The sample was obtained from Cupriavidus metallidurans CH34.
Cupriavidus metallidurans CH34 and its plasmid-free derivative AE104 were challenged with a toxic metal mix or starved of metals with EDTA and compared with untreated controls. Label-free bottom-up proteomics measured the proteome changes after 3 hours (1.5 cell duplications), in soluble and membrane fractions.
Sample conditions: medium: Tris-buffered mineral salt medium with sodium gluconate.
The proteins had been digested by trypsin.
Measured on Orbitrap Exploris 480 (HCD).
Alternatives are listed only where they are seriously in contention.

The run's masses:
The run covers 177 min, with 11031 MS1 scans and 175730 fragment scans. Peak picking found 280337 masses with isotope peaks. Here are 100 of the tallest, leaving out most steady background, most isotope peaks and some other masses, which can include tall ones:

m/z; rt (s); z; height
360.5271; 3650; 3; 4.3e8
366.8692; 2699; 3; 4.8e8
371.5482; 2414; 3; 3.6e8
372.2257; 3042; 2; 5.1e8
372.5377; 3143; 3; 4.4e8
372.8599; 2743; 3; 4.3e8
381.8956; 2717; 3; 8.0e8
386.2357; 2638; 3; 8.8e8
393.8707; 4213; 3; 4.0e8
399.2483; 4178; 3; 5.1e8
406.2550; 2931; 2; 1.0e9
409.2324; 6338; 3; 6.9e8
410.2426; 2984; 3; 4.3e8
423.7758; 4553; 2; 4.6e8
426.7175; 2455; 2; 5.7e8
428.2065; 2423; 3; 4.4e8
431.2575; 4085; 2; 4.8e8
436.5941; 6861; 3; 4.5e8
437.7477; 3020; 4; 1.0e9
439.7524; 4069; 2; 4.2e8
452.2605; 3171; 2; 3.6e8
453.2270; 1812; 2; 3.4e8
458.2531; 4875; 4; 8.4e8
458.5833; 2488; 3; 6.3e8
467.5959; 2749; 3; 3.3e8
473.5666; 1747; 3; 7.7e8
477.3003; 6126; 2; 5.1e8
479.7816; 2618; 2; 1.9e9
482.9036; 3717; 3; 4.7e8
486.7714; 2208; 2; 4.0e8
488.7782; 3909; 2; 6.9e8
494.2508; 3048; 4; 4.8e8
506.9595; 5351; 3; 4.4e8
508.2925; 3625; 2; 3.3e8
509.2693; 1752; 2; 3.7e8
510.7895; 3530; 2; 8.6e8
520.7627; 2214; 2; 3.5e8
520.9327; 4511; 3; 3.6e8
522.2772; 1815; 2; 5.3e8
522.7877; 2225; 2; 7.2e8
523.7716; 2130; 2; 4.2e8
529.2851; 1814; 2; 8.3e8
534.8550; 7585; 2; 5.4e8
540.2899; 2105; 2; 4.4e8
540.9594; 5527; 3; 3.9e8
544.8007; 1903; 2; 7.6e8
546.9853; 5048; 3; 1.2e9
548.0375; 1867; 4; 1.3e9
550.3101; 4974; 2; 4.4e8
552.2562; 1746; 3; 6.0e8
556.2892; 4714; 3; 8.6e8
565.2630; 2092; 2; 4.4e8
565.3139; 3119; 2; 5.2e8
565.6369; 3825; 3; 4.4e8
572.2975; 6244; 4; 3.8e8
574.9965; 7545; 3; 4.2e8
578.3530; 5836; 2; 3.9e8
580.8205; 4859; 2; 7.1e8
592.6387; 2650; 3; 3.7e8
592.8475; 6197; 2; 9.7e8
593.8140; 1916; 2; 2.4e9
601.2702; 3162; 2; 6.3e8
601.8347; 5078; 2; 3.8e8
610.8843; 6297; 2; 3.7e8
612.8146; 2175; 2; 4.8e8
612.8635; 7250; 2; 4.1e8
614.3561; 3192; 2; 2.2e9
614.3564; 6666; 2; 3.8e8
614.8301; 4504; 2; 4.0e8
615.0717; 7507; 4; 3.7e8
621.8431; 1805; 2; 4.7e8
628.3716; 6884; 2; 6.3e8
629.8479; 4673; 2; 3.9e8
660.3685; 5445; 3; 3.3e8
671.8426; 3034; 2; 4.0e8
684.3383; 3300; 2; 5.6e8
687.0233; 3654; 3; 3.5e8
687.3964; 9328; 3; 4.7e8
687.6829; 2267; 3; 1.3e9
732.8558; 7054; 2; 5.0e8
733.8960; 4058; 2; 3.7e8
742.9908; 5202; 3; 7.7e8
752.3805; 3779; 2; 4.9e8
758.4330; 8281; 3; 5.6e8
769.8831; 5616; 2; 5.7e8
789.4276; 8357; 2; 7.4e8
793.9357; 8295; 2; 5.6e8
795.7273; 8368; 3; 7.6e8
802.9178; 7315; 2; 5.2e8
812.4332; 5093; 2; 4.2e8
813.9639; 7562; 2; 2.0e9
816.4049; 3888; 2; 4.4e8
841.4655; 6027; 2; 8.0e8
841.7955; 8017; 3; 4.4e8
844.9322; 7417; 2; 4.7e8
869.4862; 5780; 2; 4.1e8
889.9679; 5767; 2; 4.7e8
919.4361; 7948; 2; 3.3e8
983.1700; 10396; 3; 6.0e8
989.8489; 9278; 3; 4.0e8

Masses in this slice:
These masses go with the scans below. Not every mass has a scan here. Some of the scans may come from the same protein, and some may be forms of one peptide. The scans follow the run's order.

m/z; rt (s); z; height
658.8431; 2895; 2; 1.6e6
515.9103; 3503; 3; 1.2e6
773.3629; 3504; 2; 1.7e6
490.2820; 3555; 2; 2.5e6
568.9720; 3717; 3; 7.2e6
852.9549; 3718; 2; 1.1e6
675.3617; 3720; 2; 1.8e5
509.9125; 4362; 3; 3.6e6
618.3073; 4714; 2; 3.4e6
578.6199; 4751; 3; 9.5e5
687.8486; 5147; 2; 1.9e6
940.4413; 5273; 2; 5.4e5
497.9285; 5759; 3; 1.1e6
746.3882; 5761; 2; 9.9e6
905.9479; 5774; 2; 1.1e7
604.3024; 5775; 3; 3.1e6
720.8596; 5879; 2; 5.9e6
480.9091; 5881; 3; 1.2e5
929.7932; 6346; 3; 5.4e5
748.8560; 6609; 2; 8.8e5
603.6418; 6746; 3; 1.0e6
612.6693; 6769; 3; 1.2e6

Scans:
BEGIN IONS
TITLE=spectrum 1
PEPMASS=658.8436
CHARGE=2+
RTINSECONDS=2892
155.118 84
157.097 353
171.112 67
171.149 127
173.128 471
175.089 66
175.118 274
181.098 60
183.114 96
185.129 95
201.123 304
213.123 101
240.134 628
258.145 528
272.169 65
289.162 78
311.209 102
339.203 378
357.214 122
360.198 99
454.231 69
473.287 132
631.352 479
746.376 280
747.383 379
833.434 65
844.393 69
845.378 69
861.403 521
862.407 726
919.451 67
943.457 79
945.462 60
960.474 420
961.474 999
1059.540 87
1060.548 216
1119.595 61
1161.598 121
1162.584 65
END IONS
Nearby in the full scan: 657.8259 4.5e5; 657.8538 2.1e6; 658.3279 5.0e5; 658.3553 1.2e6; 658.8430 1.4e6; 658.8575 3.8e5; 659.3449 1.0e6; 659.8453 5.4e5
Rank 1: GVTVVDDGTIANR - 99%
Source protein: Peptidase (tldD, Q1LPP9)
Fragment matches:
240.134: b3-H2O
258.145: b3
861.403: y8
631.352: y6
173.128: internal-VT-CO
960.474: y9
339.203: b4-H2O
157.097: b2
201.123: internal-VT
746.376: y7
175.118: y1
473.287: y4
357.214: b4
360.198: y3
183.114: internal-VT-H2O
185.129: internal-IA
1059.540: y10
289.162: y2
844.393: b9

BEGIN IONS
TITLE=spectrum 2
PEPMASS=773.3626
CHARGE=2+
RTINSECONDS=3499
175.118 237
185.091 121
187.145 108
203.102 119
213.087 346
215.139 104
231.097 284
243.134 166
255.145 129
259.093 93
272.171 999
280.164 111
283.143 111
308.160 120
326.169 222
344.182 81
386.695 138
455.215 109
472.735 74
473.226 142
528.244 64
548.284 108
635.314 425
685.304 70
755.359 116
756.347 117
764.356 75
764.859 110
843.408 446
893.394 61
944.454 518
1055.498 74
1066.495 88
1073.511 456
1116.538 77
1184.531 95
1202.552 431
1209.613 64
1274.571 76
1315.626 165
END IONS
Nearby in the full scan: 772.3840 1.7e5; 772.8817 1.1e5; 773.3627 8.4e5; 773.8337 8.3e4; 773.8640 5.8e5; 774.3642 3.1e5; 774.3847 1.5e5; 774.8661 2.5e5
Rank 1: ETLEETAHSFEPR - 99%
Source protein: Phosphatase NudJ (nudJ, Q1LJ44)
Fragment matches:
272.171: y2
944.454: y8
1073.511: y9
843.408: y7
1202.552: y10
635.314: y5
213.087: b2-H2O
231.097: b2
175.118: y1
326.169: b3-H2O
243.134: internal-LE
1315.626: y11
473.226: b4
386.695: y6^2+
255.145: y2-NH3
203.102: a2
756.347: b7-H2O
755.359: y6-NH3
764.859: prec-NH3^2+
455.215: b4-H2O
548.284: y4
187.145: internal-TL-CO
215.139: internal-TL
1184.531: y10-H2O
259.093: internal-EE
344.182: b3
1274.571: b11
764.356: prec-H2O^2+
472.735: y8^2+
1055.498: y9-H2O
685.304: b6-H2O
528.244: y9-H2O^2+
893.394: b8-H2O

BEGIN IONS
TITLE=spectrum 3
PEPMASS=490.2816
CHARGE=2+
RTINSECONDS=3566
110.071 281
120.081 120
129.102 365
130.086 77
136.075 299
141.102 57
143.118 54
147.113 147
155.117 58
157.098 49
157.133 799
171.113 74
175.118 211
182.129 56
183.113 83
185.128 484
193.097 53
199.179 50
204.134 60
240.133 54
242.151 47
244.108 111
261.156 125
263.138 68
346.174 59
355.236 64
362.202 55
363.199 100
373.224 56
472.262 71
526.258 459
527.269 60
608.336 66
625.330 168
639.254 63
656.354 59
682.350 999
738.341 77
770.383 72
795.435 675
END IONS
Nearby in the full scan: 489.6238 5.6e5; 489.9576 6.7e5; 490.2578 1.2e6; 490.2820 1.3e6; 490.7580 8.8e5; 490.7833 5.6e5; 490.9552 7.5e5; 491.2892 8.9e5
Rank 1: ALLGVYTSR - 99%
Source protein: Phosphatase NudJ (nudJ, Q1LJ44)
Fragment matches:
682.350: y6
157.133: a2
795.435: y7
185.128: b2
526.258: y4
129.102: internal-GV-CO
136.075: Y immonium
175.118: y1
625.330: y5
363.199: y3
171.113: internal-LG
263.138: internal-VY
355.236: b4
346.174: y3-NH3
143.118: internal-LG-CO
157.098: internal-GV

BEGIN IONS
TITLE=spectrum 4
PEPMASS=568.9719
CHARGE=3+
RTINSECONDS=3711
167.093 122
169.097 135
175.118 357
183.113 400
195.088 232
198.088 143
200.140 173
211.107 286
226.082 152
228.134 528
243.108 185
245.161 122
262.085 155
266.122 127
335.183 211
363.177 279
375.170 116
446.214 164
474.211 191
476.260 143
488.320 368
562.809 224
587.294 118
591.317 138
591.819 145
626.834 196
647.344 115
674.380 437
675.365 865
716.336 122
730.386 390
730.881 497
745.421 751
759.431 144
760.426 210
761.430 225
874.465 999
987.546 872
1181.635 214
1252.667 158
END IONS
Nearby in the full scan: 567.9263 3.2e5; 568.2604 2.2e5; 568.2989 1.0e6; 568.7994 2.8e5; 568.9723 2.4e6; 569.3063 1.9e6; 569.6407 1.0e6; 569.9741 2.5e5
Rank 1: LNQPAGHLEAGESLIR - 99%
Source protein: Phosphatase NudJ (nudJ, Q1LJ44)
Fragment matches:
874.465: y8
987.546: y9
675.365: y13^2+
745.421: y7
228.134: b2
730.881: y14-NH3^2+
674.380: y6
730.386: y14-H2O^2+
488.320: y4
175.118: y1
211.107: b2-NH3
363.177: internal-PAGH
195.088: internal-GH
562.809: y10^2+
1181.635: y11
626.834: y12^2+
243.108: internal-NQ
200.140: a2
1252.667: y12
591.819: y11^2+ M+1
476.260: internal-PAGHL
591.317: y11^2+
169.097: internal-PA
167.093: internal-GH-CO

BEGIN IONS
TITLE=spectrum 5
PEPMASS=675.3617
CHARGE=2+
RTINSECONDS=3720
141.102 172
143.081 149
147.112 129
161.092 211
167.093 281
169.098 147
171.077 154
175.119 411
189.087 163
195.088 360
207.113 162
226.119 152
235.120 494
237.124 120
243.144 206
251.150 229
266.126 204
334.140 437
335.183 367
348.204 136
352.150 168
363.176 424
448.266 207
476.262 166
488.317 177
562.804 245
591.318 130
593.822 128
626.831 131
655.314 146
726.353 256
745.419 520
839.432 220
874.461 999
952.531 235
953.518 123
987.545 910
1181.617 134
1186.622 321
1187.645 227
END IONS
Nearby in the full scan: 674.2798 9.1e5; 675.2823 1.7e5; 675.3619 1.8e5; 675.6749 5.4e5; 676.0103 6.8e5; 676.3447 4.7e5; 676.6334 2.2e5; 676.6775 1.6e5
Against scan 4, this peptide measures about 355.19 Da lighter. The peaks in common include scan 4's y4, y7, y8, y9, y10^2+, y11, y11^2+ and y12^2+.
Rank 1: PAGHLEAGESLIR - 99%
Source protein: Phosphatase NudJ (nudJ, Q1LJ44)
Fragment matches:
874.461: y8
987.545: y9
745.419: y7
363.176: b4
175.119: y1
335.183: a4
195.088: internal-GH
167.093: internal-GH-CO
562.804: y10^2+
251.150: internal-HL
448.266: a5
266.126: internal-AGH
488.317: y4
141.102: a2
476.262: b5
226.119: b3
169.098: b2
1181.617: y11
626.831: y12^2+
591.318: y11^2+

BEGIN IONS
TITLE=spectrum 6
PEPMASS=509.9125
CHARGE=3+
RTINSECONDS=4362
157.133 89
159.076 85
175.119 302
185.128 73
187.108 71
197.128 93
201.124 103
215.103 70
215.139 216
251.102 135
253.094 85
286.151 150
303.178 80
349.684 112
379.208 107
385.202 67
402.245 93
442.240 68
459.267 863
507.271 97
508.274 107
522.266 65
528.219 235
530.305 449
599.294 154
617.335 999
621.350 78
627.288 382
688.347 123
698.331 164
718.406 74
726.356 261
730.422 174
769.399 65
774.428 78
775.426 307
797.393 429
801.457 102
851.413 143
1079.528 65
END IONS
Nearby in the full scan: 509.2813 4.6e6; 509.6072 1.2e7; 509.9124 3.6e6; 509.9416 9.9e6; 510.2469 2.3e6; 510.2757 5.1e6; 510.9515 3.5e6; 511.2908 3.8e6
Rank 1: VDYADLYFQHTR - 90%
Source protein: Peptidase (tldD, Q1LPP9)
Fragment matches:
175.119: y1
851.413: y6
688.347: y5
187.108: a2
215.103: b2
1079.528: y8
Likely interfering peptide: GFAHDVVALSAGVQR (3+), giving y2 303.178, y3 402.245, y4 459.267, b5 528.219, y5 530.305, y6 617.335, b6 627.288, b7 726.356, y7 730.422, b8 797.393, y8 801.457

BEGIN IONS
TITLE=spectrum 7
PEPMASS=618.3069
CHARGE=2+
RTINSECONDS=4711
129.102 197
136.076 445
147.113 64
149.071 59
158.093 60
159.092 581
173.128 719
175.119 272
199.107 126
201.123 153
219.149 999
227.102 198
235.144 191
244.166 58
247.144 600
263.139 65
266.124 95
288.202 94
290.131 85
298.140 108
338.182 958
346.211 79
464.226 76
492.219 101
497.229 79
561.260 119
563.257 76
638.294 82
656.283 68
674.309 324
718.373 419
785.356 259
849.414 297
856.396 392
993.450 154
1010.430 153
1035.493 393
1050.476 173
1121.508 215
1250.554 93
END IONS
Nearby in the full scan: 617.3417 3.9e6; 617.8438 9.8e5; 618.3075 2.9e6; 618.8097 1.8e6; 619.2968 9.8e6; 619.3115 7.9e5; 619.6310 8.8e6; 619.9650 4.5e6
Rank 1: TVWMTAEELR - 99%
Source protein: Phosphatase NudJ (nudJ, Q1LJ44)
Fragment matches:
173.128: a2
159.092: W immonium
718.373: y6
1035.493: y8
849.414: y7
175.119: y1
201.123: b2
288.202: y2
158.093: y1-NH3
Likely interfering peptide: FVVYPEAGHAFNADYR (3+), giving b2 247.144, y2 338.182, b3 346.211, y5 638.294, y6 785.356, y7 856.396, y8 993.450, y9 1050.476, y10 1121.508, y11 1250.554

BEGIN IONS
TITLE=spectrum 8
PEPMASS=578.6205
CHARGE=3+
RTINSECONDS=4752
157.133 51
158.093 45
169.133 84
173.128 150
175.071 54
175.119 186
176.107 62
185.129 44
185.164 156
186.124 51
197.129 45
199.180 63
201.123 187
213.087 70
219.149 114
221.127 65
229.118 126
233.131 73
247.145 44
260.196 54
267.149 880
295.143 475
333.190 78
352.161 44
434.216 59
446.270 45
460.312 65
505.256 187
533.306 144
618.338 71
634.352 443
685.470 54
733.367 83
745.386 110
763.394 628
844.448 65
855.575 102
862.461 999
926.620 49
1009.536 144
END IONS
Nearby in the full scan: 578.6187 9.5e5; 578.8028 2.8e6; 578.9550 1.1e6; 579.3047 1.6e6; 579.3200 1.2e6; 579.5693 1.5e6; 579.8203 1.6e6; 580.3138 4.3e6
Rank 1: no confident match
Several fragments fit a peptide of similar m/z: FFVETSLGTR (2+), giving y1 175.119, b2 295.143, y3 333.190, y4 446.270, y5 533.306, y6 634.352, y7 763.394, y8 862.461, y9 1009.536

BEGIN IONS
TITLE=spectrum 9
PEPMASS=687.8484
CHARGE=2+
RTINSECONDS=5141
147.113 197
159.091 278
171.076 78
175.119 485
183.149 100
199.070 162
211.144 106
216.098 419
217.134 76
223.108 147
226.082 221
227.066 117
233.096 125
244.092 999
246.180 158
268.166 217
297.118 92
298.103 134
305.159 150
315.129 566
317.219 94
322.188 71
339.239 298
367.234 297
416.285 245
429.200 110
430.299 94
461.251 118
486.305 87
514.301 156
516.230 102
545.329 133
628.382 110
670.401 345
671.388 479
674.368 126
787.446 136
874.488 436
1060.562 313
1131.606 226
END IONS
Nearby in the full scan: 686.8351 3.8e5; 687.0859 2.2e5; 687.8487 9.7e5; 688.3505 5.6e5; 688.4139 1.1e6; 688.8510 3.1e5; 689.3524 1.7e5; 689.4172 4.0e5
Rank 1: NEAWSLEEGIVK - 99%
Source protein: Peptidase (tldD, Q1LPP9)
Fragment matches:
244.092: b2
315.129: b3
874.488: y8
216.098: a2
1060.562: y9
159.091: W immonium
416.285: y4
1131.606: y10
226.082: b2-H2O
147.113: y1
246.180: y2
787.446: y7
298.103: b3-NH3
545.329: y5
674.368: y6
227.066: b2-NH3
429.200: internal-LEEG
297.118: b3-H2O

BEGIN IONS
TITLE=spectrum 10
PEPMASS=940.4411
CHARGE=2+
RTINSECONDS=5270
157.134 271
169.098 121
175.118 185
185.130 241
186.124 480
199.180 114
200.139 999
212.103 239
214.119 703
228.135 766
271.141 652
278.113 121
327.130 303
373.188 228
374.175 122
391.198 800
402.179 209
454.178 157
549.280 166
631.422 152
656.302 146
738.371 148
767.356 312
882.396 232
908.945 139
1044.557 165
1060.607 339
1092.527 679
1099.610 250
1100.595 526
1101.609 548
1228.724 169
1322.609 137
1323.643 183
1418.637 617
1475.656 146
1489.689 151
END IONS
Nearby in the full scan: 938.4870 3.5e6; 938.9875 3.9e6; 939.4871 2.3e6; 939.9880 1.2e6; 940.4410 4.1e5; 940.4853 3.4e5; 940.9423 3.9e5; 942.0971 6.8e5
Rank 1: NLYAPNDPLDSMTATEK - 90%
Source protein: Peptidase (tldD, Q1LPP9)
Fragment matches:
200.139: a2
391.198: b3
228.135: b2
1092.527: y10
1418.637: y13
767.356: y7
327.130: internal-PND
212.103: internal-PN
882.396: y8
373.188: b3-H2O
549.280: y5
1489.689: y14
656.302: b6-NH3
374.175: b3-NH3
169.098: internal-AP

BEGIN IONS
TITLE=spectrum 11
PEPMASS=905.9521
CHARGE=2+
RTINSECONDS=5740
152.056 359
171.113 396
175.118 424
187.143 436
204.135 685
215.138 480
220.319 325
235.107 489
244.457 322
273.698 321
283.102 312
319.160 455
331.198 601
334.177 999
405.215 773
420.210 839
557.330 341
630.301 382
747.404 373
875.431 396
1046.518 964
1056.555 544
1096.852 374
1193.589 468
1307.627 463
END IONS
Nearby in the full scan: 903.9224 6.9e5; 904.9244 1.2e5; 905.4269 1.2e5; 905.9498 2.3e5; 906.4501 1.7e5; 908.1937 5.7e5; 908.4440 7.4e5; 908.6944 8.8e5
Rank 1: GLYAVNFGGGQVDITN[Deamidated]GK - 99%
Source protein: Peptidase (tldD, Q1LPP9)
Fragment matches:
334.177: b3
1046.518: y11
420.210: y4
405.215: b4
204.135: y2
235.107: internal-YA
215.138: internal-IT
1193.589: y12
1307.627: y13
319.160: y3
187.143: internal-IT-CO
171.113: b2

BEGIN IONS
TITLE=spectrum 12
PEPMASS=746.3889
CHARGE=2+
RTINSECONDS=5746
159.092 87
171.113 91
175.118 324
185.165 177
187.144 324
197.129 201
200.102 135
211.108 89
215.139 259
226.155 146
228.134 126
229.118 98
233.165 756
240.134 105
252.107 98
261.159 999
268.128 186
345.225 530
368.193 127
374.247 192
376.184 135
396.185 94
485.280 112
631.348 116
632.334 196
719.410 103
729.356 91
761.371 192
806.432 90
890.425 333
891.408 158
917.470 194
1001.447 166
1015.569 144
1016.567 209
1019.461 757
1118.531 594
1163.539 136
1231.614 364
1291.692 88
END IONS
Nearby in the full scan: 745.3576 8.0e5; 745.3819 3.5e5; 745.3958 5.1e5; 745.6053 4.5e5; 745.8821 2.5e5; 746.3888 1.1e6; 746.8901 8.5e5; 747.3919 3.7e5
Rank 1: FLLVEEETADGLR - 99%
Source protein: Phosphatase NudJ (nudJ, Q1LJ44)
Fragment matches:
261.159: b2
1019.461: y9
233.165: a2
1118.531: y10
345.225: y3
1231.614: y11
890.425: y8
175.118: y1
632.334: y6
761.371: y7
374.247: b3
1001.447: y9-H2O
229.118: internal-VE
171.113: internal-GL
211.108: internal-VE-H2O

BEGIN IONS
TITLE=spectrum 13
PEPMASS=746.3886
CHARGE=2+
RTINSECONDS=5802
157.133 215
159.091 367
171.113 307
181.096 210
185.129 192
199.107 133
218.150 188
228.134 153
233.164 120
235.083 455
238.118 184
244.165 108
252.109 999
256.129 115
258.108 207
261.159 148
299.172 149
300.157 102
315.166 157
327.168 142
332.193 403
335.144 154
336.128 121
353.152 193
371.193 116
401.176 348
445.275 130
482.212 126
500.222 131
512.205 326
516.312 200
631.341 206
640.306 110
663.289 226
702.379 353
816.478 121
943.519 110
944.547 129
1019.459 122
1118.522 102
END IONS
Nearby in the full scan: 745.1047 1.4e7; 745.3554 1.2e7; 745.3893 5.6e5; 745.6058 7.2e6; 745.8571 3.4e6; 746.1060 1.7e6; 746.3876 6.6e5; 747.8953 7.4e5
Same precursor as scan 12. The peaks in common include that scan's b2, y9 and y10.
Rank 1: FLLVEEETADGLR - 90%
Source protein: Phosphatase NudJ (nudJ, Q1LJ44)
Fragment matches:
261.159: b2
1019.459: y9
233.164: a2
1118.522: y10

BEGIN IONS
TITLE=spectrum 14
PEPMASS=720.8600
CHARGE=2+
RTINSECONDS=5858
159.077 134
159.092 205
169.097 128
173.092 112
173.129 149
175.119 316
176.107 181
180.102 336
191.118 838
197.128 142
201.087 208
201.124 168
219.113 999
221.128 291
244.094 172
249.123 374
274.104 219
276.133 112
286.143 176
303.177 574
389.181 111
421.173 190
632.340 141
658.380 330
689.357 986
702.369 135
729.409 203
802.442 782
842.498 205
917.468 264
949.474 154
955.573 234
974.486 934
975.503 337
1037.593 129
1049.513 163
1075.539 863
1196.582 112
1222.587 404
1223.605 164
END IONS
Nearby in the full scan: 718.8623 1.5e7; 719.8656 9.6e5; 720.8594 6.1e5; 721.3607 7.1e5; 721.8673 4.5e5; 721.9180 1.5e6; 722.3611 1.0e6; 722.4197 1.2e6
Rank 1: FAFTGDIGTLDAGR - 99%
Source protein: Phosphatase NudJ (nudJ, Q1LJ44)
Fragment matches:
219.113: b2
689.357: y7
974.486: y10
1075.539: y11
191.118: a2
802.442: y8
303.177: y3
249.123: internal-FT
175.119: y1
221.128: internal-FT-CO
917.468: y9
274.104: internal-TGD
421.173: internal-FTGD
244.094: internal-DAG
632.340: y6
159.077: internal-TG

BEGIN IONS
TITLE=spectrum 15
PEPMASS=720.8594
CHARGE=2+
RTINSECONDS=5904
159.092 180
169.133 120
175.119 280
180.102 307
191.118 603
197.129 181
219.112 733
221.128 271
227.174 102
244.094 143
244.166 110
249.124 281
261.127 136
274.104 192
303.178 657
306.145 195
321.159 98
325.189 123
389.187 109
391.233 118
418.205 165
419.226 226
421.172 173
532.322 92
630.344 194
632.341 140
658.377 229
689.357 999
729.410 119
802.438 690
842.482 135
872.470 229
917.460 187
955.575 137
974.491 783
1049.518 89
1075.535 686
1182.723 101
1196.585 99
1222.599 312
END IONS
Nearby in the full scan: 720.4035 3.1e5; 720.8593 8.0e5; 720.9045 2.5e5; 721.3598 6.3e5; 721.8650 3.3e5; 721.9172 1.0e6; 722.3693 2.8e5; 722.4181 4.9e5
The same precursor as scan 14. Shared peaks include that scan's y1, y3, y6, y7, y8, y9, y10 and y11.
Rank 1: FAFTGDIGTLDAGR - 99%
Source protein: Phosphatase NudJ (nudJ, Q1LJ44)
Fragment matches:
689.357: y7
974.491: y10
219.112: b2
802.438: y8
1075.535: y11
303.178: y3
191.118: a2
1222.599: y12
249.124: internal-FT
175.119: y1
221.128: internal-FT-CO
306.145: internal-FTG
274.104: internal-TGD
917.460: y9
421.172: internal-FTGD
418.205: y4
244.094: internal-DAG
632.341: y6

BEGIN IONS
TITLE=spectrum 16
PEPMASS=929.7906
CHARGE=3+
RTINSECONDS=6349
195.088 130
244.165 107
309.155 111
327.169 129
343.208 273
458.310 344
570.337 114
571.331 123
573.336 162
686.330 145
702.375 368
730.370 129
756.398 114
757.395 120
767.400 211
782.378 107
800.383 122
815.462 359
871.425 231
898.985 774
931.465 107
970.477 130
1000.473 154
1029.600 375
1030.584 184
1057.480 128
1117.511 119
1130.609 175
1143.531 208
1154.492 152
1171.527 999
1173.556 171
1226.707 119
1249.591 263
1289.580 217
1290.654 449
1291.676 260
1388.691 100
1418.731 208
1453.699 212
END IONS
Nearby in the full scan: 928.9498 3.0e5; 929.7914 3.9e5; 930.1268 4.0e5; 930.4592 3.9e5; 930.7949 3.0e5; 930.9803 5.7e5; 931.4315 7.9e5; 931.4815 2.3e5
Rank 1: RGSLNLDDEGNPTQC[Carbamidomethyl]TTLIEDGILR - 99%
Source protein: Peptidase (tldD, Q1LPP9)
Fragment matches:
1171.527: b11
1290.654: y11
1029.600: y9
702.375: y6
815.462: y7
458.310: y4
871.425: b8
1143.531: a11
1418.731: y12
573.336: y5
1000.473: b9
1154.492: b11-NH3
327.169: internal-PTQ
1057.480: b10
756.398: b7
309.155: internal-PTQ-H2O

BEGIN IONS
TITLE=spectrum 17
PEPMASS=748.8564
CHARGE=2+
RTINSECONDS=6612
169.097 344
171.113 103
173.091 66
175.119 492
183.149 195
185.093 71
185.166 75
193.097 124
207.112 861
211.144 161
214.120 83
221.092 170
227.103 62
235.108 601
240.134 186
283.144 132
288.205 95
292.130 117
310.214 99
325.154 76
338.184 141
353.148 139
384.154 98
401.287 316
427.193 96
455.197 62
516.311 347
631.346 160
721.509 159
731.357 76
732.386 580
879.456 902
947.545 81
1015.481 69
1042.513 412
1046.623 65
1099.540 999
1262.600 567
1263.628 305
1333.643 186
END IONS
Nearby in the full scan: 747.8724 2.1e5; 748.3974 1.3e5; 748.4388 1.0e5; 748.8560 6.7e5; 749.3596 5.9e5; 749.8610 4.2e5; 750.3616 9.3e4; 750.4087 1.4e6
Rank 1: YAYGYFTDDLLR - 99%
Source protein: Peptidase (tldD, Q1LPP9)
Fragment matches:
1099.540: y9
879.456: y7
207.112: a2
235.108: b2
732.386: y6
1262.600: y10
175.119: y1
1042.513: y8
516.311: y4
401.287: y3
1333.643: y11
221.092: internal-YG
631.346: y5
193.097: internal-YG-CO
292.130: internal-AYG
384.154: internal-YGY
288.205: y2
455.197: b4

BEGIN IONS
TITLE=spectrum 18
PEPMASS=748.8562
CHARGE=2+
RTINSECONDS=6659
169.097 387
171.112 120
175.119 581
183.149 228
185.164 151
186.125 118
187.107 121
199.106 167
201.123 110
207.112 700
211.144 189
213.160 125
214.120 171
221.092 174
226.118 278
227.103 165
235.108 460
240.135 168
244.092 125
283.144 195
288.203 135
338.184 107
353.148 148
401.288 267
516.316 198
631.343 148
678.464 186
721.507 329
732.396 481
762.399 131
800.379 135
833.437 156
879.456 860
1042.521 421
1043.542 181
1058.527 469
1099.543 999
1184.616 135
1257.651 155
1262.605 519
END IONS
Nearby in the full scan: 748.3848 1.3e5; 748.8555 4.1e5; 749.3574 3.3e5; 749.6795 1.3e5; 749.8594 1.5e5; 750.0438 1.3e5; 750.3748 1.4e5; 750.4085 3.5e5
The same precursor as scan 17. Recurring here: scan 17's y3, y4, y5, y6, y7, y8, y9 and y10.
Rank 1: YAYGYFTDDLLR - 99%
Source protein: Peptidase (tldD, Q1LPP9)
Fragment matches:
1099.543: y9
879.456: y7
207.112: a2
175.119: y1
1262.605: y10
732.396: y6
235.108: b2
1042.521: y8
401.288: y3
516.316: y4
221.092: internal-YG
631.343: y5
288.203: y2

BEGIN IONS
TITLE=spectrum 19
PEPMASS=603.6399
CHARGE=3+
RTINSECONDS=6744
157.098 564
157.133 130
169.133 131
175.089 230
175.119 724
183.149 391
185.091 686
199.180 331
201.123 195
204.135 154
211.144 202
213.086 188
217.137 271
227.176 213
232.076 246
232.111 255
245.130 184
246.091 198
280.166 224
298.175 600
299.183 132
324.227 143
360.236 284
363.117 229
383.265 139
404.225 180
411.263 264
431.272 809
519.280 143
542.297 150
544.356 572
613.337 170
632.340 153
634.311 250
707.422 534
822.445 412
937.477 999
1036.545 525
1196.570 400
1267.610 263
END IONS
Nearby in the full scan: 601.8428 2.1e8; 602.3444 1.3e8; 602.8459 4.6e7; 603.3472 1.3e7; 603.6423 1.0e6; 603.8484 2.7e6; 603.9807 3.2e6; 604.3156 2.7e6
Rank 1: SPLLMAC[Carbamidomethyl]VDDYLAGKR - 99%
Source protein: Phosphatase NudJ (nudJ, Q1LJ44)
Fragment matches:
937.477: y8
431.272: y4
175.119: y1
185.091: b2
298.175: b3
544.356: y5
157.098: a2
707.422: y6
1036.545: y9
822.445: y7
1196.570: y10
183.149: internal-PL-CO
199.180: internal-LL-CO
360.236: y3
217.137: internal-LM-CO
411.263: b4
1267.610: y11
634.311: y11^2+
232.076: internal-AC[Carbamidomethyl]
363.117: internal-MAC[Carbamidomethyl]
280.166: b3-H2O
227.176: internal-LL
211.144: internal-PL
245.130: internal-LM
613.337: b6
542.297: b5
324.227: internal-PLL
383.265: a4

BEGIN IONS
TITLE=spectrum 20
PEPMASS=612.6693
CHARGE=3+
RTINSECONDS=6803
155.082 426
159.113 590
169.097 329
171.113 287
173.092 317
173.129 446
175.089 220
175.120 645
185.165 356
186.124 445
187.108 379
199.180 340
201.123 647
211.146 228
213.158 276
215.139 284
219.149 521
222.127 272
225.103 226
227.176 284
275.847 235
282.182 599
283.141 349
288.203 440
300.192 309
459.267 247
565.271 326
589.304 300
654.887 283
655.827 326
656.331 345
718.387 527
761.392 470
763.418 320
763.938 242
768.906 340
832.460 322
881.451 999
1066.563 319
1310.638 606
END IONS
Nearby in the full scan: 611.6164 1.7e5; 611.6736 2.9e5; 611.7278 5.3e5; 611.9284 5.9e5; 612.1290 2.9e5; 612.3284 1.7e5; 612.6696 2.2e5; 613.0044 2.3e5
Rank 1: no reliable match

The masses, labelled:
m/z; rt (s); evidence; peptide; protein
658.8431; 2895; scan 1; GVTVVDDGTIANR; tldD
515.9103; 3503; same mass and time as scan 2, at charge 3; ETLEETAHSFEPR; nudJ
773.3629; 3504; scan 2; ETLEETAHSFEPR; nudJ
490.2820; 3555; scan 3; ALLGVYTSR; nudJ
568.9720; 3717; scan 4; LNQPAGHLEAGESLIR; nudJ
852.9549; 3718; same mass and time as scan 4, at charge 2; LNQPAGHLEAGESLIR; nudJ
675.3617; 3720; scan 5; PAGHLEAGESLIR; nudJ
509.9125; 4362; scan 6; VDYADLYFQHTR; tldD
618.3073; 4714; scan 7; TVWMTAEELR; nudJ
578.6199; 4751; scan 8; unassigned; -
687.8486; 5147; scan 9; NEAWSLEEGIVK; tldD
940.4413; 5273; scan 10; NLYAPNDPLDSMTATEK; tldD
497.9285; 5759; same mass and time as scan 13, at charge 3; FLLVEEETADGLR; nudJ
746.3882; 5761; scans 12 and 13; FLLVEEETADGLR; nudJ
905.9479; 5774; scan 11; GLYAVNFGGGQVDITN[Deamidated]GK; tldD
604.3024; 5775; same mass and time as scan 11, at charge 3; GLYAVNFGGGQVDITN[Deamidated]GK; tldD
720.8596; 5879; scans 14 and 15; FAFTGDIGTLDAGR; nudJ
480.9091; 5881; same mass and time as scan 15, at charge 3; FAFTGDIGTLDAGR; nudJ
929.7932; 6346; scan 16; RGSLNLDDEGNPTQC[Carbamidomethyl]TTLIEDGILR; tldD
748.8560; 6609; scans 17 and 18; YAYGYFTDDLLR; tldD
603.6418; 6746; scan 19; SPLLMAC[Carbamidomethyl]VDDYLAGKR; nudJ
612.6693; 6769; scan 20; unassigned; -

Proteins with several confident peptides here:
- Scans 1, 6, 9, 10, 11, 16, 17 and 18: 7 peptides of Peptidase (tldD, Q1LPP9). These scans cover residues 41-64, 128-144, 218-229, 298-335 and 390-407 of its 486 residues.
- Scans 2, 3, 4, 5, 7, 12, 13, 14, 15 and 19: 8 peptides of Phosphatase NudJ (nudJ, Q1LJ44). These scans cover residues 24-52, 57-78, 93-106, 115-124 and 132-147 of its 183 residues.